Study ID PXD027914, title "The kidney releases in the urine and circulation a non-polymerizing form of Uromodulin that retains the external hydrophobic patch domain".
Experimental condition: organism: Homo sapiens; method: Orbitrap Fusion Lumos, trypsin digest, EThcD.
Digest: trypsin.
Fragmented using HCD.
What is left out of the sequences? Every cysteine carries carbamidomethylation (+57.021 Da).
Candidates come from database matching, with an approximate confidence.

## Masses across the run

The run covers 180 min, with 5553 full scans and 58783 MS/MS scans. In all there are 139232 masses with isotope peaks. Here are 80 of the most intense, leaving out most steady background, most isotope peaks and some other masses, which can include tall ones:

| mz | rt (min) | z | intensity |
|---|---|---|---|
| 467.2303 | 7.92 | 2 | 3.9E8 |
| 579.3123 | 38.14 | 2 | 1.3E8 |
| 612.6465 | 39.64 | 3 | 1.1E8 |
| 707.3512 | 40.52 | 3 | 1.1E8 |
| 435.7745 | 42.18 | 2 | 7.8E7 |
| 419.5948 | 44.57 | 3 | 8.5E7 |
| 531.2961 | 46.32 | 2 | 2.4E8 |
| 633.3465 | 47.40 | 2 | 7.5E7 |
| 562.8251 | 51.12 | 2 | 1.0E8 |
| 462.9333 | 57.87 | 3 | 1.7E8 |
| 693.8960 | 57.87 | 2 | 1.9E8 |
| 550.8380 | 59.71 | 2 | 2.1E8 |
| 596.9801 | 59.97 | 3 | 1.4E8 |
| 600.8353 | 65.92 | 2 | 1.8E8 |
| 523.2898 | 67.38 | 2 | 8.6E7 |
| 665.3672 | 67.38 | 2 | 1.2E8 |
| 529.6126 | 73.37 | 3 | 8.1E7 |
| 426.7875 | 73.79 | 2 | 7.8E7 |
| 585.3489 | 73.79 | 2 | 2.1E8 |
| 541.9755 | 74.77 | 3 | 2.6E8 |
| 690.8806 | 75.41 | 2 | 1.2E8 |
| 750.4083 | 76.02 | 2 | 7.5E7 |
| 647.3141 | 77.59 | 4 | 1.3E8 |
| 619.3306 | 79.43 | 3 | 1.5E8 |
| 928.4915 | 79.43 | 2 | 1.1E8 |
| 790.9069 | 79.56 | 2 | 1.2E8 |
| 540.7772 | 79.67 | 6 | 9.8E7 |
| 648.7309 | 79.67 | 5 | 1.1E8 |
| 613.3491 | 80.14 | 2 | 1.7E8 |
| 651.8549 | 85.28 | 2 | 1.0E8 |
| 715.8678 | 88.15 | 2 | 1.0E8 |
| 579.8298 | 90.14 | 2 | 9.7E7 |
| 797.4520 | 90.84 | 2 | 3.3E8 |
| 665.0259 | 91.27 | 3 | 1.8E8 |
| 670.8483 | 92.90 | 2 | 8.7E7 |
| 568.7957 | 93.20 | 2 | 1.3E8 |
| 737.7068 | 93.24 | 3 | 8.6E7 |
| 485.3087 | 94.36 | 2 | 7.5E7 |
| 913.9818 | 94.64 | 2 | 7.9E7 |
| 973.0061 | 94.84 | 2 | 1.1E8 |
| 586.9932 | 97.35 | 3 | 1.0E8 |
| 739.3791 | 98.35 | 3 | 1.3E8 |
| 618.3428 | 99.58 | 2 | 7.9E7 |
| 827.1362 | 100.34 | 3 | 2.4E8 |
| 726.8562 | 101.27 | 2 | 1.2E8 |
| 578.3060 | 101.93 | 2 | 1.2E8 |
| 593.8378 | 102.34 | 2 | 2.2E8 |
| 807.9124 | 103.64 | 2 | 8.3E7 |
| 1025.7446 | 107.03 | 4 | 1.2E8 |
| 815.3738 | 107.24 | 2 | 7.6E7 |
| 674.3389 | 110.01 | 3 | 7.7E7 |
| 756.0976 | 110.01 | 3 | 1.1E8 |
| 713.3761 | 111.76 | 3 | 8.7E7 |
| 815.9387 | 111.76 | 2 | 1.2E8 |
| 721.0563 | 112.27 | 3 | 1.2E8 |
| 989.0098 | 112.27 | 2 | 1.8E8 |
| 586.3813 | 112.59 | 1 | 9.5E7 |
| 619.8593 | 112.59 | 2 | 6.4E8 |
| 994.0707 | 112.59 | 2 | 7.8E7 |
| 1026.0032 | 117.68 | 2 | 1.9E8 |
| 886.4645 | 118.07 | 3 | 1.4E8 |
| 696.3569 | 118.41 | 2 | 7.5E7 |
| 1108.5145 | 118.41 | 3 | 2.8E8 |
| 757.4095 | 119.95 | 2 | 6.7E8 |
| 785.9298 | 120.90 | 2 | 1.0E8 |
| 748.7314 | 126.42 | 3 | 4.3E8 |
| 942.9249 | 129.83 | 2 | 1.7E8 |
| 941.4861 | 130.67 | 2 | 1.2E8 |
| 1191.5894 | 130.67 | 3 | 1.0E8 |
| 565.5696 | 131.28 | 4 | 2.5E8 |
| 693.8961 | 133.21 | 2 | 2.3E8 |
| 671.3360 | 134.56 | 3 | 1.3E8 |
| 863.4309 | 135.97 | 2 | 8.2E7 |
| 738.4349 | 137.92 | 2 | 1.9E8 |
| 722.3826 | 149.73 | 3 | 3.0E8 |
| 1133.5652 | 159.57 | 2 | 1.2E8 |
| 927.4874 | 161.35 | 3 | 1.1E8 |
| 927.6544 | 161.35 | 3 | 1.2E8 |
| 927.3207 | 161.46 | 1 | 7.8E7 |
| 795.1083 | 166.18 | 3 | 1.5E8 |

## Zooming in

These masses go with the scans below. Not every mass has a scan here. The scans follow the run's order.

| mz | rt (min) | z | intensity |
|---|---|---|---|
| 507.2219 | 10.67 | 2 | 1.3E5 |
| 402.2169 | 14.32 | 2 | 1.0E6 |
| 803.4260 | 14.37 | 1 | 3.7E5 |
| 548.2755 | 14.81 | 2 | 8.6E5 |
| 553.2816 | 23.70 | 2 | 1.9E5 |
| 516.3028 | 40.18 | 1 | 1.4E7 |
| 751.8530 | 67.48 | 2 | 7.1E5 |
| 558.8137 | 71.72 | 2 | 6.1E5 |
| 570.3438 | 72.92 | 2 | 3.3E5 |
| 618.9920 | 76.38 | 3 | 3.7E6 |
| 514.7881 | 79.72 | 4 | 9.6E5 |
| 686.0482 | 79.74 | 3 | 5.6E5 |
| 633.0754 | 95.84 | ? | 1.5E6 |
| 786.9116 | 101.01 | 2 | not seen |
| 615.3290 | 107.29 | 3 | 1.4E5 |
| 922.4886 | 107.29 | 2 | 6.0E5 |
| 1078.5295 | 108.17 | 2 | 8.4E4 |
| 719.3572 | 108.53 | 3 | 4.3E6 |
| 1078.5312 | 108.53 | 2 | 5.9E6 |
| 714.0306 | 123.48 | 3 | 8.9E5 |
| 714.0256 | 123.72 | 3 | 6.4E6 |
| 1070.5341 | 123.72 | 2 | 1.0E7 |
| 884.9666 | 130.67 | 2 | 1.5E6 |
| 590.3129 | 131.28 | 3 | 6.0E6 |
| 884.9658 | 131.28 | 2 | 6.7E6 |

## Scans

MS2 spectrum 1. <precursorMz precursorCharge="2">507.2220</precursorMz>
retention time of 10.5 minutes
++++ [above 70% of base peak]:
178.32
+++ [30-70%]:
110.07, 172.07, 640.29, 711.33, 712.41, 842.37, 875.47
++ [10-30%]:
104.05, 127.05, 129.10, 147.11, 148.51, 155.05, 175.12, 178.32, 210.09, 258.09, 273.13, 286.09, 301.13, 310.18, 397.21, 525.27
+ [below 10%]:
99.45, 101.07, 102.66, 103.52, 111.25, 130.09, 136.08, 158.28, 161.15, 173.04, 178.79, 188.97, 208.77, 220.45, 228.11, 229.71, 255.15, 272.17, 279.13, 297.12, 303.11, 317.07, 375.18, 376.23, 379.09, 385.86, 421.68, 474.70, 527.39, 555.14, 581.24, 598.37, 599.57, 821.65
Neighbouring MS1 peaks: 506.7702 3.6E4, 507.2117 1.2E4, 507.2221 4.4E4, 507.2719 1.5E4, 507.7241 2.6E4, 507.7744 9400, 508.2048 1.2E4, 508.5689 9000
Call: GNMADQSYK
Assignment confidence: 0.99
Identified fragments:
y1 147.11
y2 310.18
y3 397.21
y4 525.27
y5 640.29
y6 711.33
y7 842.37
b2 172.07
b3 303.11
y1-H2O 129.10
y1-NH3 130.09
b2-NH3 155.05
b3-NH3 286.09
Imm-Q 101.07
Imm-M 104.05
Imm-Y 136.08

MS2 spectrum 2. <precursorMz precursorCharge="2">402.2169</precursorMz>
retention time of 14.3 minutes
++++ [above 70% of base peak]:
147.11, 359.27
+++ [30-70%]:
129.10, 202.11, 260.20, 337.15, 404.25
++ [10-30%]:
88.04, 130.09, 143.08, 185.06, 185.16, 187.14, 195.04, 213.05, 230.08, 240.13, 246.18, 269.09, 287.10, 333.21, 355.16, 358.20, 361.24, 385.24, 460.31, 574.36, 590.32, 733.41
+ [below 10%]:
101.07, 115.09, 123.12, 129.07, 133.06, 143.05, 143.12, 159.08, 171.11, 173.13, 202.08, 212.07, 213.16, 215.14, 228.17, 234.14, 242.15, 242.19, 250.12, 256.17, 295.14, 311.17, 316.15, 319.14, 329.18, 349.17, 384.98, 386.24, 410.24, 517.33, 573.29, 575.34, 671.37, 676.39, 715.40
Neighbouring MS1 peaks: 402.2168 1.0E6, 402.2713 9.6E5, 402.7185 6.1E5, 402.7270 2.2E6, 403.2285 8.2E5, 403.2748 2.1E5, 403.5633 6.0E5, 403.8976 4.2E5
Call: DNGIASVK
Assignment confidence: 0.99
Identified fragments:
y1 147.11
y2 246.18
y3 333.21
y4 404.25
y5 517.33
y6 574.36
b2 230.08
b3 287.10
y1-H2O 129.10
y1-NH3 130.09
y2-H2O 228.17
y4-H2O 386.24
y7-NH3 671.37
b2-H2O 212.07
b2-NH3 213.05
b3-H2O 269.09
a1 88.04
a2 202.08
int. GIA 242.15
int. GIAS 329.18

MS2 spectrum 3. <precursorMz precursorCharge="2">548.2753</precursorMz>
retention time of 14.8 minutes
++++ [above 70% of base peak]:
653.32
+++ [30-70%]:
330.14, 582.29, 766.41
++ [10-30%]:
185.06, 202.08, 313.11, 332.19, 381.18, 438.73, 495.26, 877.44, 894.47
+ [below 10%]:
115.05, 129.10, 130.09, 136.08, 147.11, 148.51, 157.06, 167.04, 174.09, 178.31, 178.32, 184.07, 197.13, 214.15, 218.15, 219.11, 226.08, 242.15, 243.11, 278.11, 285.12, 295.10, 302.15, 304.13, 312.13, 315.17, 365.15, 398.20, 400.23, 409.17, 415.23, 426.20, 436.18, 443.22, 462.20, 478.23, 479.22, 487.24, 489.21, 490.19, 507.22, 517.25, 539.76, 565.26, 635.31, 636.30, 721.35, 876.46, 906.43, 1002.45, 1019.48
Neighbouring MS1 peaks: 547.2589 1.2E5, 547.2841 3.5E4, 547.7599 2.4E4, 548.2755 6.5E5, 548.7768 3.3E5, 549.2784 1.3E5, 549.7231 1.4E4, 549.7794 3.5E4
Call: SNQLASYNAK
Assignment confidence: 0.99
Identified fragments:
y1 147.11
y2 218.15
y3 332.19
y4 495.26
y5 582.29
y6 653.32
y7 766.41
y8 894.47
b2 202.08
b3 330.14
b4 443.22
y1-H2O 129.10
y1-NH3 130.09
y3-NH3 315.17
y4-NH3 478.23
y5-NH3 565.26
y6-H2O 635.31
y6-NH3 636.30
y8-H2O 876.46
y8-NH3 877.44
y8-H2O²⁺ 438.73
b2-H2O 184.07
b2-NH3 185.06
b3-H2O 312.13
b3-NH3 313.11
b4-NH3 426.20
a2 174.09
a3 302.15
a4 415.23
precursor-NH3²⁺ 539.76
int. QL-CO 214.15
int. QL 242.15
int. NQ 243.11
int. YN 278.11
int. SYN 365.15
int. ASYN 436.18
Imm-Y 136.08

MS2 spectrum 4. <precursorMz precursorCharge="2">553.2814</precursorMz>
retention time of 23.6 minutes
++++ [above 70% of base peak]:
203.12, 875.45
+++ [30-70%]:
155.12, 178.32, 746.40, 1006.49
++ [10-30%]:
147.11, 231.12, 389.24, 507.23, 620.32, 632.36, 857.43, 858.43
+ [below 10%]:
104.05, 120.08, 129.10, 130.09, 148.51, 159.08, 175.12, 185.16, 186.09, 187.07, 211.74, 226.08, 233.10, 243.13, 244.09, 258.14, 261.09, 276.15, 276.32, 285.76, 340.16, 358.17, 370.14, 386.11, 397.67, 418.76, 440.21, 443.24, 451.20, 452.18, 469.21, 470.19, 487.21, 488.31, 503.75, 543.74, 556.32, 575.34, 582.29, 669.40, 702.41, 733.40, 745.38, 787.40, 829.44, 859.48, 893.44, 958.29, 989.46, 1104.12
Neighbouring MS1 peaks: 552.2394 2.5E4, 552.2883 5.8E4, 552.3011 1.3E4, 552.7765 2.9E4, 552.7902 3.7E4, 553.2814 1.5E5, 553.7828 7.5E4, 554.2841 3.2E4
Call: VMENGSVIEK
Assignment confidence: 0.99
Identified fragments:
y1 147.11
y2 276.15
y3 389.24
y4 488.31
y5 575.34
y6 632.36
y7 746.40
y8 875.45
y9 1006.49
y9²⁺ 503.75
b2 231.12
y1-H2O 129.10
y1-NH3 130.09
y2-H2O 258.14
y8-H2O 857.43
y8-NH3 858.43
y9-NH3 989.46
a2 203.12
int. EN-H2O 226.08
int. ME-CO 233.10
int. IE 243.13
int. EN 244.09
int. ME 261.09
int. NGSV 358.17
Imm-M 104.05

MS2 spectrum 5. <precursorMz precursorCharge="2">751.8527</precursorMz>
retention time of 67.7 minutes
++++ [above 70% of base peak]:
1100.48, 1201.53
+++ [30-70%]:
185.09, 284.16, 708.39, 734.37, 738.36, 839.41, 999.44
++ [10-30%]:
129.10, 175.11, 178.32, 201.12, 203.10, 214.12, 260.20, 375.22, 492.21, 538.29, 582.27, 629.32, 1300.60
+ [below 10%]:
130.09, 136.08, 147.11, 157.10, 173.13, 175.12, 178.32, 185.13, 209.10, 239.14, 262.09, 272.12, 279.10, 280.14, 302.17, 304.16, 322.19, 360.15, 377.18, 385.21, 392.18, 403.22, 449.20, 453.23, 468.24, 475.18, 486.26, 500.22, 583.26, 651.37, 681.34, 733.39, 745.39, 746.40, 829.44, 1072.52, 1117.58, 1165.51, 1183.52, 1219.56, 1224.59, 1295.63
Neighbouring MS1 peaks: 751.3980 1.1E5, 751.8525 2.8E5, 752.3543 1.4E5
Call: TTVTTCTGVEMFR
Assignment confidence: 0.99
Identified fragments:
y1 175.12
y2 322.19
y3 453.23
y4 582.27
y5 681.34
y6 738.36
y7 839.41
y8 999.44
y8²⁺ 500.22
y9 1100.48
y10 1201.53
y11 1300.60
b2 203.10
b3 302.17
b4 403.22
y10-H2O 1183.52
b2-H2O 185.09
b3-H2O 284.16
b4-H2O 385.21
b5-H2O 486.26
a2 175.11
a4 375.22
int. GV-CO 129.10
int. GV 157.10
int. TV-CO 173.13
int. TV 201.12
int. TC 262.09

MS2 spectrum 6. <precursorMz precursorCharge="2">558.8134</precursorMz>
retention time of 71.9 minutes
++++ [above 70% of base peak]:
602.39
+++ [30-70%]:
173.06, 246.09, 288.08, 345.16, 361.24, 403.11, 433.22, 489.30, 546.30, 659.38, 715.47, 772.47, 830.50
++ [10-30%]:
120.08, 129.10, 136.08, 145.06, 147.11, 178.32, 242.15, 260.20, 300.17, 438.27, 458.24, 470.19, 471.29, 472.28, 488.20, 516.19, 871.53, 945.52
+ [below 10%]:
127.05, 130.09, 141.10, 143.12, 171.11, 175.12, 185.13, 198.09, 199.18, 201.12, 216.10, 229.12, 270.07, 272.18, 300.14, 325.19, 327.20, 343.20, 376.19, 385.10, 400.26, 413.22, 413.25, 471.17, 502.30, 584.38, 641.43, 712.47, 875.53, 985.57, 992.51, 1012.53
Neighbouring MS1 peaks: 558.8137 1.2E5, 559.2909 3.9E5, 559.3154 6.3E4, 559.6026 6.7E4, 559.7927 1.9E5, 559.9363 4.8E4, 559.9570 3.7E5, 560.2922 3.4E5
Call: MNVLIIGSGGR
Assignment confidence: 0.99
Identified fragments:
y1 175.12
y4 376.19
y5 433.22
y6 546.30
y7 659.38
y8 772.47
y9 871.53
y10 985.57
b2 246.09
b3 345.16
b4 458.24
int. NVL 327.20
Apparently also in the isolation window: DGDDIIQTLK/2 at m/z 559.29, with y1 147.11, b2 173.06, y2 260.20, b3 288.08, y3 361.24, b4 403.11, y4 489.30, b5 516.19, y5 602.39, y6 715.47, y7 830.50, y8 945.52

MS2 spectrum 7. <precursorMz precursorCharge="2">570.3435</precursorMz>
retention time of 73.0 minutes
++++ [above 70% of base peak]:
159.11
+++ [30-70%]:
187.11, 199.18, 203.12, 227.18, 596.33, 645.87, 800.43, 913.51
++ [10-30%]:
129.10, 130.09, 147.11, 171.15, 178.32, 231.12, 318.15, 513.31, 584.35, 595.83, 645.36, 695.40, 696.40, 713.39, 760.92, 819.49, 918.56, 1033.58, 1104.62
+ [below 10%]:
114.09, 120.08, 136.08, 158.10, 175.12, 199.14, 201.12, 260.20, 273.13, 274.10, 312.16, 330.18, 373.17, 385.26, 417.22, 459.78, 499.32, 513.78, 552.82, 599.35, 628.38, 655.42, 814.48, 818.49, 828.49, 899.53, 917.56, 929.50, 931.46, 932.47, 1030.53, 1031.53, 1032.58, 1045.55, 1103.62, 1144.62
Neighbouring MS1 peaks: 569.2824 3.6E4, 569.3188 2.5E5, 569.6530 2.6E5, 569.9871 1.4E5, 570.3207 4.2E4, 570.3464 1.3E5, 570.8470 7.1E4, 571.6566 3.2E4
Call: LLLSEAGAPLR
Assignment confidence: 0.99
Identified fragments:
y1 175.12
y3 385.26
y5 513.31
y6 584.35
y7 713.39
y8 800.43
y9 913.51
b2 227.18
a2 199.18
Apparently also in the isolation window: SVMVVSADVYRPAAIK/3 at m/z 569.31, with y1 147.11, b2 187.11, y2 260.20, b3 318.15, b4 417.22, y5 499.32, y6 655.42, y7 818.49, y8 917.56, y9 1032.58, y10 1103.62

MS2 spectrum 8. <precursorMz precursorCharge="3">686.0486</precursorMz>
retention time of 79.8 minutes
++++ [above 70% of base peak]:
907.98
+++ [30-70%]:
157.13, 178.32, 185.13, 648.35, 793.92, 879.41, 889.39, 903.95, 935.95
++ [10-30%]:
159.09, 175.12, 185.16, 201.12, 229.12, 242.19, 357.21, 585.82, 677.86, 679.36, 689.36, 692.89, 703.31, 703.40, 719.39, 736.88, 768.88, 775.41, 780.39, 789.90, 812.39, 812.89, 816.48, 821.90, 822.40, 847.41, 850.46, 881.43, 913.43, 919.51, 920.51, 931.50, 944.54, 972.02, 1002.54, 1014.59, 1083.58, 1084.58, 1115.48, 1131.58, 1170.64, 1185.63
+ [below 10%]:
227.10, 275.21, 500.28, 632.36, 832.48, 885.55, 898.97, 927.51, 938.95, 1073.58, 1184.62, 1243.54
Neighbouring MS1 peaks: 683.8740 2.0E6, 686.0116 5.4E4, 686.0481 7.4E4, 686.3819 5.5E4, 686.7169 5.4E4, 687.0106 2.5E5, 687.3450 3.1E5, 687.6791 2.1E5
Call: IKDLSDEQIELLRGEVAK
Assignment confidence: 0.90
Identified fragments:
y8 885.55
y9 1014.59
y12²⁺ 692.89
y14²⁺ 793.92
y15²⁺ 850.46
y16²⁺ 907.98
y17²⁺ 972.02
y17³⁺ 648.35
b2 242.19
b3 357.21
y2-NH3 201.12
y16-H2O²⁺ 898.97
Apparently also in the isolation window: KLDGECWPEQLAELDKK/3 at m/z 687.01, with y2 275.21, y5 632.36, b6 703.31, y6 703.40, y7 816.48, b7 889.39, y8 944.54, y9 1073.58, b9 1115.48, y10 1170.64, b10 1243.54

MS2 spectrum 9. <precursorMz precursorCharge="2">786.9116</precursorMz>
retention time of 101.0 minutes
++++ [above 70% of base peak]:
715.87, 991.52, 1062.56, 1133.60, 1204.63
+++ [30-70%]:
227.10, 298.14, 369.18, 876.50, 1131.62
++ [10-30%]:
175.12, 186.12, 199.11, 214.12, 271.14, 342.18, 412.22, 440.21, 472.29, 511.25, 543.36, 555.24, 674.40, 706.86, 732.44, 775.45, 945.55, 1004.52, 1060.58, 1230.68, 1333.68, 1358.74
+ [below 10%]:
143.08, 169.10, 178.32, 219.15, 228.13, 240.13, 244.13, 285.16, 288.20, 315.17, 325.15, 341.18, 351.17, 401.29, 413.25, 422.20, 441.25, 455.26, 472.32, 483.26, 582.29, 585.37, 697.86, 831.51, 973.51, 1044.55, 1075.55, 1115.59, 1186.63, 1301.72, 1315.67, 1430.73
Call: AAPEAAADTTMAALLR
Assignment confidence: 0.90
Identified fragments:
y1 175.12
y2 288.20
y3 401.29
y4 472.32
y5 543.36
y6 674.40
y7 775.45
y8 876.50
y9 991.52
y10 1062.56
y11 1133.60
y12 1204.63
y13 1333.68
y14 1430.73
y14²⁺ 715.87
b2 143.08
b3 240.13
b4 369.18
b5 440.21
b6 511.25
b7 582.29
y9-H2O 973.51
y10-H2O 1044.55
y11-H2O 1115.59
y12-H2O 1186.63
y13-H2O 1315.67
y14-H2O²⁺ 706.86
b4-H2O 351.17
b5-H2O 422.20
a4 341.18
a5 412.22
a6 483.26
int. AP 169.10
int. PE-CO 199.11
int. AAA 214.12
int. PE 227.10
int. APE 298.14
int. PEAAAD 555.24

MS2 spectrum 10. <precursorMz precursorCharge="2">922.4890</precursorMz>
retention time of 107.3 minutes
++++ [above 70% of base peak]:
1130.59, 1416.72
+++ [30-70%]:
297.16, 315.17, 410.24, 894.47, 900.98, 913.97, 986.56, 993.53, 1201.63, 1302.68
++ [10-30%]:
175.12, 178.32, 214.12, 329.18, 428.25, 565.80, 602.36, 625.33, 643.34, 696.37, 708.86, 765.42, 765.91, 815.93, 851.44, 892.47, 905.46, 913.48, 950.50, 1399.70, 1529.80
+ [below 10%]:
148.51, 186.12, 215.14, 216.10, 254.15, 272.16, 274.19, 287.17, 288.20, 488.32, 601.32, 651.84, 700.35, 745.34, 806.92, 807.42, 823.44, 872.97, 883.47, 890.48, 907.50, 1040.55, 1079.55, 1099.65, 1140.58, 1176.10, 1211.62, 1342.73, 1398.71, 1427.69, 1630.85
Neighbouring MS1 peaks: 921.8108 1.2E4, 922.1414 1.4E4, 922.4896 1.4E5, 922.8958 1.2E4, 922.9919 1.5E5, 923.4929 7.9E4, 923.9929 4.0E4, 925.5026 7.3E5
Call: [Carbamyl]-GITINTAHVEYNSLIR
Assignment confidence: 0.85
Lower-ranked matches: something else (confidence 0.15)
Identified fragments:
y1 175.12
y2 288.20
y4 488.32
y5 602.36
y6 765.42
y7 894.47
y8 993.53
y9 1130.59
y9²⁺ 565.80
y10 1201.63
y10²⁺ 601.32
y11 1302.68
y11²⁺ 651.84
y12 1416.72
y12²⁺ 708.86
y13 1529.80
y14 1630.85
y14²⁺ 815.93
b2 214.12
b3 315.17
b4 428.25
b6 643.34
b8 851.44
b9 950.50
b10 1079.55
y12-H2O 1398.71
y12-NH3 1399.70
y12-NH3²⁺ 700.35
y14-H2O²⁺ 806.92
y14-NH3²⁺ 807.42
b3-H2O 297.16
b4-H2O 410.24
b6-H2O 625.33
b7-H2O 696.37
a2 186.12
a3 287.17
a8 823.44
precursor-H2O²⁺ 913.48
precursor-NH3²⁺ 913.97
int. IT 215.14
int. NT 216.10
int. TIN 329.18

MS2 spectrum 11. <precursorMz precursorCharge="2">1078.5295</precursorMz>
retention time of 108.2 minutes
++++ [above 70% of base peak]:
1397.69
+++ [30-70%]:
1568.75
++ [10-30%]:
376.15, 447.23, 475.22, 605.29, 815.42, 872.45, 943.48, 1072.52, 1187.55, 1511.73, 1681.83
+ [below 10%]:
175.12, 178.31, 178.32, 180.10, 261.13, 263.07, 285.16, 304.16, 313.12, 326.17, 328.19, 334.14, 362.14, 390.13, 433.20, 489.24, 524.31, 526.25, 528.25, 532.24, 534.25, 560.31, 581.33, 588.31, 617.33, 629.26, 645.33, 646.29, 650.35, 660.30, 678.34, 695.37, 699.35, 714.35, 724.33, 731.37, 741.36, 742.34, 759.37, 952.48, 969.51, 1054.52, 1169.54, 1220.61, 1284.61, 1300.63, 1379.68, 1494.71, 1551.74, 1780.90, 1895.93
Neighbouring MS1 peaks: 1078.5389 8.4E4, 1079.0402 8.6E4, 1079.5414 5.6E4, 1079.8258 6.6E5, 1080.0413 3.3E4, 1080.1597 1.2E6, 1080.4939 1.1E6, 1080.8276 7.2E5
Call: IM[Oxidation]DVLGNPIDEAGPIATEER
Assignment confidence: 0.99
Identified fragments:
y1 175.12
y2 304.16
y3 433.20
y4 534.25
y5 605.29
y7 815.42
y8 872.45
y9 943.48
y10 1072.52
y11 1187.55
y12 1300.63
y13 1397.69
y13²⁺ 699.35
y14 1511.73
y15 1568.75
y16 1681.83
y17 1780.90
y18 1895.93
b2 261.13
b3 376.15
b4 475.22
b5 588.31
b6 645.33
b7 759.37
b9 969.51
b12 1284.61
y10-H2O 1054.52
y10-NH3²⁺ 528.25
y11-H2O 1169.54
y13-H2O 1379.68
y14-NH3 1494.71
b5-CH4SO 524.31
b6-CH4SO 581.33
b7-CH4SO 695.37
b7-H2O 741.36
b7-NH3 742.34
b9-NH3 952.48
b12-CH4SO 1220.61
a4 447.23
a5 560.31
a6 617.33
a7 731.37
int. M[Oxidation]D 263.07
int. LGN 285.16
int. PID 326.17
int. DVL 328.19
int. M[Oxidation]DV 362.14
int. PIDEA 526.25

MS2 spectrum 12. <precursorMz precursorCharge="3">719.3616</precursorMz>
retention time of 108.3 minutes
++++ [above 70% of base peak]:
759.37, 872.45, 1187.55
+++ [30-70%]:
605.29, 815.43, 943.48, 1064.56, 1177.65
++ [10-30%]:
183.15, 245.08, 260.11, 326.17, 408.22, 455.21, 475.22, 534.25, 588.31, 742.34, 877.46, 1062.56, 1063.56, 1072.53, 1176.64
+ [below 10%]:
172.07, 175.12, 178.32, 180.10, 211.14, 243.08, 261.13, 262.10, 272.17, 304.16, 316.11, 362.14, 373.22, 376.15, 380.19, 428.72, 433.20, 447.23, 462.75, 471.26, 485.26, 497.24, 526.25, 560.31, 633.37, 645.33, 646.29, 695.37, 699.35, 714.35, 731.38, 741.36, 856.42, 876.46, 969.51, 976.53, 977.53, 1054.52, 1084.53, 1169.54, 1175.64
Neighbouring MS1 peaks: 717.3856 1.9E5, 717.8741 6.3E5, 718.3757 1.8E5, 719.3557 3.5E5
The same neutral mass as scan 11, in a different charge state and at about the same time. Recurring here: that scan's y4, y5, y7, y8, y9, y10, y11 and y13²⁺.
Call: IM[Oxidation]DVLGNPIDEAGPIATEER
Assignment confidence: 0.90
Identified fragments:
y1 175.12
y2 304.16
y3 433.20
y4 534.25
y5 605.29
y7 815.43
y7²⁺ 408.22
y8 872.45
y9 943.48
y10 1072.53
y11 1187.55
y13²⁺ 699.35
b2 261.13
b3 376.15
b4 475.22
b5 588.31
b6 645.33
b7 759.37
b8 856.42
b9 969.51
b10 1084.53
y10-H2O 1054.52
y11-H2O 1169.54
b7-CH4SO 695.37
b7-H2O 741.36
b7-NH3 742.34
a4 447.23
a5 560.31
a7 731.38
int. GN 172.07
int. PI-CO 183.15
int. PI 211.14
int. DE 245.08
int. DEA 316.11
int. PID 326.17
int. M[Oxidation]DV 362.14
int. PIDE 455.21
int. PIDEA 526.25

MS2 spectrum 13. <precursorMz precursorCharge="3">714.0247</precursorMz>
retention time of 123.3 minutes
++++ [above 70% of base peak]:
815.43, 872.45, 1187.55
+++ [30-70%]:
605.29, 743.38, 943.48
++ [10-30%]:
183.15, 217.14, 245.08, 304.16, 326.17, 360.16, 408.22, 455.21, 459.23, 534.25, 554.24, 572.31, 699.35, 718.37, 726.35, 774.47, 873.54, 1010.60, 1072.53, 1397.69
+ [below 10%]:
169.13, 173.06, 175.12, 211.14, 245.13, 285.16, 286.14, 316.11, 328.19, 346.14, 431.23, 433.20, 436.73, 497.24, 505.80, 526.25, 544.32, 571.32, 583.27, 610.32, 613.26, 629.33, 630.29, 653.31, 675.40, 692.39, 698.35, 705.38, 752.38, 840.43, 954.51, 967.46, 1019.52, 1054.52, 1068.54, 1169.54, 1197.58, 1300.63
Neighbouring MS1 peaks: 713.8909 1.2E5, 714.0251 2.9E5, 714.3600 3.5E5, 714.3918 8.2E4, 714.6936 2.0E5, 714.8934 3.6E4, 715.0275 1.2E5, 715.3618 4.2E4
Against scan 11, this peptide measures about 15.99 Da lighter. Shared peaks include scan 11's y7, y8, y9, y10, y11, y12, y13 and y13²⁺. Moved by the same mass: scan 11's b2 to 245.13, b3 to 360.16, b4 to 459.23, b5 to 572.31, b6 to 629.33.
Call: IMDVLGNPIDEAGPIATEER
Assignment confidence: 0.99
Identified fragments:
y1 175.12
y2 304.16
y3 433.20
y4 534.25
y5 605.29
y6 718.37
y7 815.43
y7²⁺ 408.22
y8 872.45
y8²⁺ 436.73
y9 943.48
y10 1072.53
y11 1187.55
y12 1300.63
y13 1397.69
y13²⁺ 699.35
b2 245.13
b3 360.16
b4 459.23
b5 572.31
b6 629.33
b7 743.38
b8 840.43
b10 1068.54
b11 1197.58
y10-H2O 1054.52
y11-H2O 1169.54
b7-NH3 726.35
a2 217.14
a4 431.23
a5 544.32
int. PI-CO 183.15
int. PI 211.14
int. DE 245.08
int. LGN 285.16
int. DEA 316.11
int. PID 326.17
int. DVL 328.19
int. MDV 346.14
int. PIDE 455.21
int. PIDEA 526.25
int. PIDEAG 583.27

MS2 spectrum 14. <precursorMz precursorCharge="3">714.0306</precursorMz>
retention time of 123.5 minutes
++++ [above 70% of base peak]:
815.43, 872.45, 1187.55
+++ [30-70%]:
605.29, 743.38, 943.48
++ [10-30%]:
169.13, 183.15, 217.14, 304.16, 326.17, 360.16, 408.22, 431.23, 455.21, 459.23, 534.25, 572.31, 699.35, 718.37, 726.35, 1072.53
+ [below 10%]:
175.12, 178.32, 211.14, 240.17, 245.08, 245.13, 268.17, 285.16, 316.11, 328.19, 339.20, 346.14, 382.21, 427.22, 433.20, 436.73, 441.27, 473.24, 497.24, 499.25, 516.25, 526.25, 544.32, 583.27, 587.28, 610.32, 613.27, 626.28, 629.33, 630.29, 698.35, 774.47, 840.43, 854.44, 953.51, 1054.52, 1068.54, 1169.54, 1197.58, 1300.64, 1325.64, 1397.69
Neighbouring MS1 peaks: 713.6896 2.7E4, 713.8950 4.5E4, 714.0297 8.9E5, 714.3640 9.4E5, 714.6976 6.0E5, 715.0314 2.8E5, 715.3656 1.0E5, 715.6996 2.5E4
Same precursor as scan 13 and at about the same time. Recurring here: scan 13's y8, y8²⁺, y9, y10, y11, y12, y13 and y13²⁺.
Call: IMDVLGNPIDEAGPIATEER
Assignment confidence: 0.90
Identified fragments:
y1 175.12
y2 304.16
y3 433.20
y4 534.25
y5 605.29
y6 718.37
y7 815.43
y7²⁺ 408.22
y8 872.45
y8²⁺ 436.73
y9 943.48
y10 1072.53
y11 1187.55
y12 1300.64
y13 1397.69
y13²⁺ 699.35
b2 245.13
b3 360.16
b4 459.23
b5 572.31
b6 629.33
b7 743.38
b8 840.43
b9 953.51
b10 1068.54
b11 1197.58
b13 1325.64
y5-H2O 587.28
y8-H2O 854.44
y10-H2O 1054.52
y11-H2O 1169.54
b7-NH3 726.35
a2 217.14
a4 431.23
a5 544.32
int. PI-CO 183.15
int. PI 211.14
int. DE 245.08
int. GPI 268.17
int. LGN 285.16
int. DEA 316.11
int. PID 326.17
int. DVL 328.19
int. AGPI 339.20
int. MDV 346.14
int. LGNP 382.21
int. PIDE 455.21
int. PIDEA 526.25
int. PIDEAG 583.27

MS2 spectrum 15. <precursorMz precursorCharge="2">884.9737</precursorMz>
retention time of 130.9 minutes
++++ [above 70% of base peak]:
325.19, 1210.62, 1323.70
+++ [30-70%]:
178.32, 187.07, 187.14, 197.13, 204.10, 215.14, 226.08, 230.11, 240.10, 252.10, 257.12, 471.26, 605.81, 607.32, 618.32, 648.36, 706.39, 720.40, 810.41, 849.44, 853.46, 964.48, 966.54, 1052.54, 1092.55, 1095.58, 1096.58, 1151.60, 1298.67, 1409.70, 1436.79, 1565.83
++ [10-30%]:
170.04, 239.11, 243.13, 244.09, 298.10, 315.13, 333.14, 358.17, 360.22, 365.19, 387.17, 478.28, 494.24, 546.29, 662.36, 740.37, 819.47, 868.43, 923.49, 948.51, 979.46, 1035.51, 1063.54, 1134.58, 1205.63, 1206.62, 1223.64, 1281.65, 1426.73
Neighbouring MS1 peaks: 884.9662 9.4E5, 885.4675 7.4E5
Call: LTQQFVELHNLLENA
Assignment confidence: 0.90
Identified fragments:
y2 204.10
y3 333.14
y7 810.41
y8 923.49
y9 1052.54
y10 1151.60
y11 1298.67
y12 1426.73
b2 215.14
b4 471.26
b5 618.32
b9 1096.58
b10 1210.62
b10²⁺ 605.81
b11 1323.70
b11²⁺ 662.36
b12 1436.79
b13 1565.83
y2-NH3 187.07
y3-H2O 315.13
y9-NH3 1035.51
y10-NH3 1134.58
y11-NH3 1281.65
y12-NH3 1409.70
b2-H2O 197.13
b3-H2O 325.19
a2 187.14
int. EN-H2O 226.08
int. TQ 230.11
int. EL 243.13
int. EN 244.09
int. QQ 257.12
int. TQQ 358.17
int. LHN 365.19
int. LHNL 478.28
int. ELHN 494.24

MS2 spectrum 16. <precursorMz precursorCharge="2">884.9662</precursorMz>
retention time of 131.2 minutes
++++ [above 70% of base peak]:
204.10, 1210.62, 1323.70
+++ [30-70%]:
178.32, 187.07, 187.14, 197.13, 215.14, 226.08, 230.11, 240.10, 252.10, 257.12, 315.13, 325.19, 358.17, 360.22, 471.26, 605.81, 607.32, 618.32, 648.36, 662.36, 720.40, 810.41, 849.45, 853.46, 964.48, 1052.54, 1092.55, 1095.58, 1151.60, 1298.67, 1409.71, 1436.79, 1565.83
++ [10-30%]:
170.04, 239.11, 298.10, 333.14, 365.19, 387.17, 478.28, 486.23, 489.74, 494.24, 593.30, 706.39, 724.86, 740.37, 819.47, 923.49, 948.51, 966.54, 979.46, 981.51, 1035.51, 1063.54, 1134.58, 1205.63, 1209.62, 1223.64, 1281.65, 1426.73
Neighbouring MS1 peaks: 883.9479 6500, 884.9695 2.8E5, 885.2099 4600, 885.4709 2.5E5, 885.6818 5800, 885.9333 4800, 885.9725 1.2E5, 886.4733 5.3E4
The same precursor as scan 15 and at about the same time. The peaks in common include scan 15's y2, y3, y7, y8, y9, y10, y11 and y12.
Call: LTQQFVELHNLLENA
Assignment confidence: 0.99
Identified fragments:
y2 204.10
y3 333.14
y7 810.41
y8 923.49
y9 1052.54
y10 1151.60
y11 1298.67
y12 1426.73
b2 215.14
b4 471.26
b5 618.32
b10 1210.62
b10²⁺ 605.81
b11 1323.70
b11²⁺ 662.36
b12 1436.79
b13 1565.83
y2-NH3 187.07
y3-H2O 315.13
y9-NH3 1035.51
y10-NH3 1134.58
y11-NH3 1281.65
y12-NH3 1409.71
b2-H2O 197.13
b3-H2O 325.19
a2 187.14
int. TQ 230.11
int. QQ 257.12
int. TQQ 358.17
int. LHN 365.19
int. LHNL 478.28
int. ELHN 494.24

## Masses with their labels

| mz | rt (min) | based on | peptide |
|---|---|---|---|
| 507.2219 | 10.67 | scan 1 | GNMADQSYK |
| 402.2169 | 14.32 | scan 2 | DNGIASVK |
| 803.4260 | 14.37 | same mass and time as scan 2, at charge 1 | DNGIASVK |
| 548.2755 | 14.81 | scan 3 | SNQLASYNAK |
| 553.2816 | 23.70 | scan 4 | VMENGSVIEK |
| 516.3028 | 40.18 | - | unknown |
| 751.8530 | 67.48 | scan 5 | TTVTTCTGVEMFR |
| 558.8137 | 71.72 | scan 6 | MNVLIIGSGGR |
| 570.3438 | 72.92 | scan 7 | LLLSEAGAPLR |
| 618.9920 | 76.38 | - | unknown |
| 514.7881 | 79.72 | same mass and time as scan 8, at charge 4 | IKDLSDEQIELLRGEVAK |
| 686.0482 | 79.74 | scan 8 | IKDLSDEQIELLRGEVAK |
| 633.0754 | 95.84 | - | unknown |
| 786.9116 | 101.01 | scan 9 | AAPEAAADTTMAALLR |
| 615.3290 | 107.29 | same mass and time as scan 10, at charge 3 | [Carbamyl]-GITINTAHVEYNSLIR |
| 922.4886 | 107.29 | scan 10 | [Carbamyl]-GITINTAHVEYNSLIR |
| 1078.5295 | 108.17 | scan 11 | IM[Oxidation]DVLGNPIDEAGPIATEER |
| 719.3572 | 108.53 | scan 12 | IM[Oxidation]DVLGNPIDEAGPIATEER |
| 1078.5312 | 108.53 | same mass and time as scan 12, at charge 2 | IM[Oxidation]DVLGNPIDEAGPIATEER |
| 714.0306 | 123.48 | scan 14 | IMDVLGNPIDEAGPIATEER |
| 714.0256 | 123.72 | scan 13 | IMDVLGNPIDEAGPIATEER |
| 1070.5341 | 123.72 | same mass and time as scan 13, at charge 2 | IMDVLGNPIDEAGPIATEER |
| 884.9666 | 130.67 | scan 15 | LTQQFVELHNLLENA |
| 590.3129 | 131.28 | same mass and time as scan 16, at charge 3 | LTQQFVELHNLLENA |
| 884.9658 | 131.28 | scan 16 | LTQQFVELHNLLENA |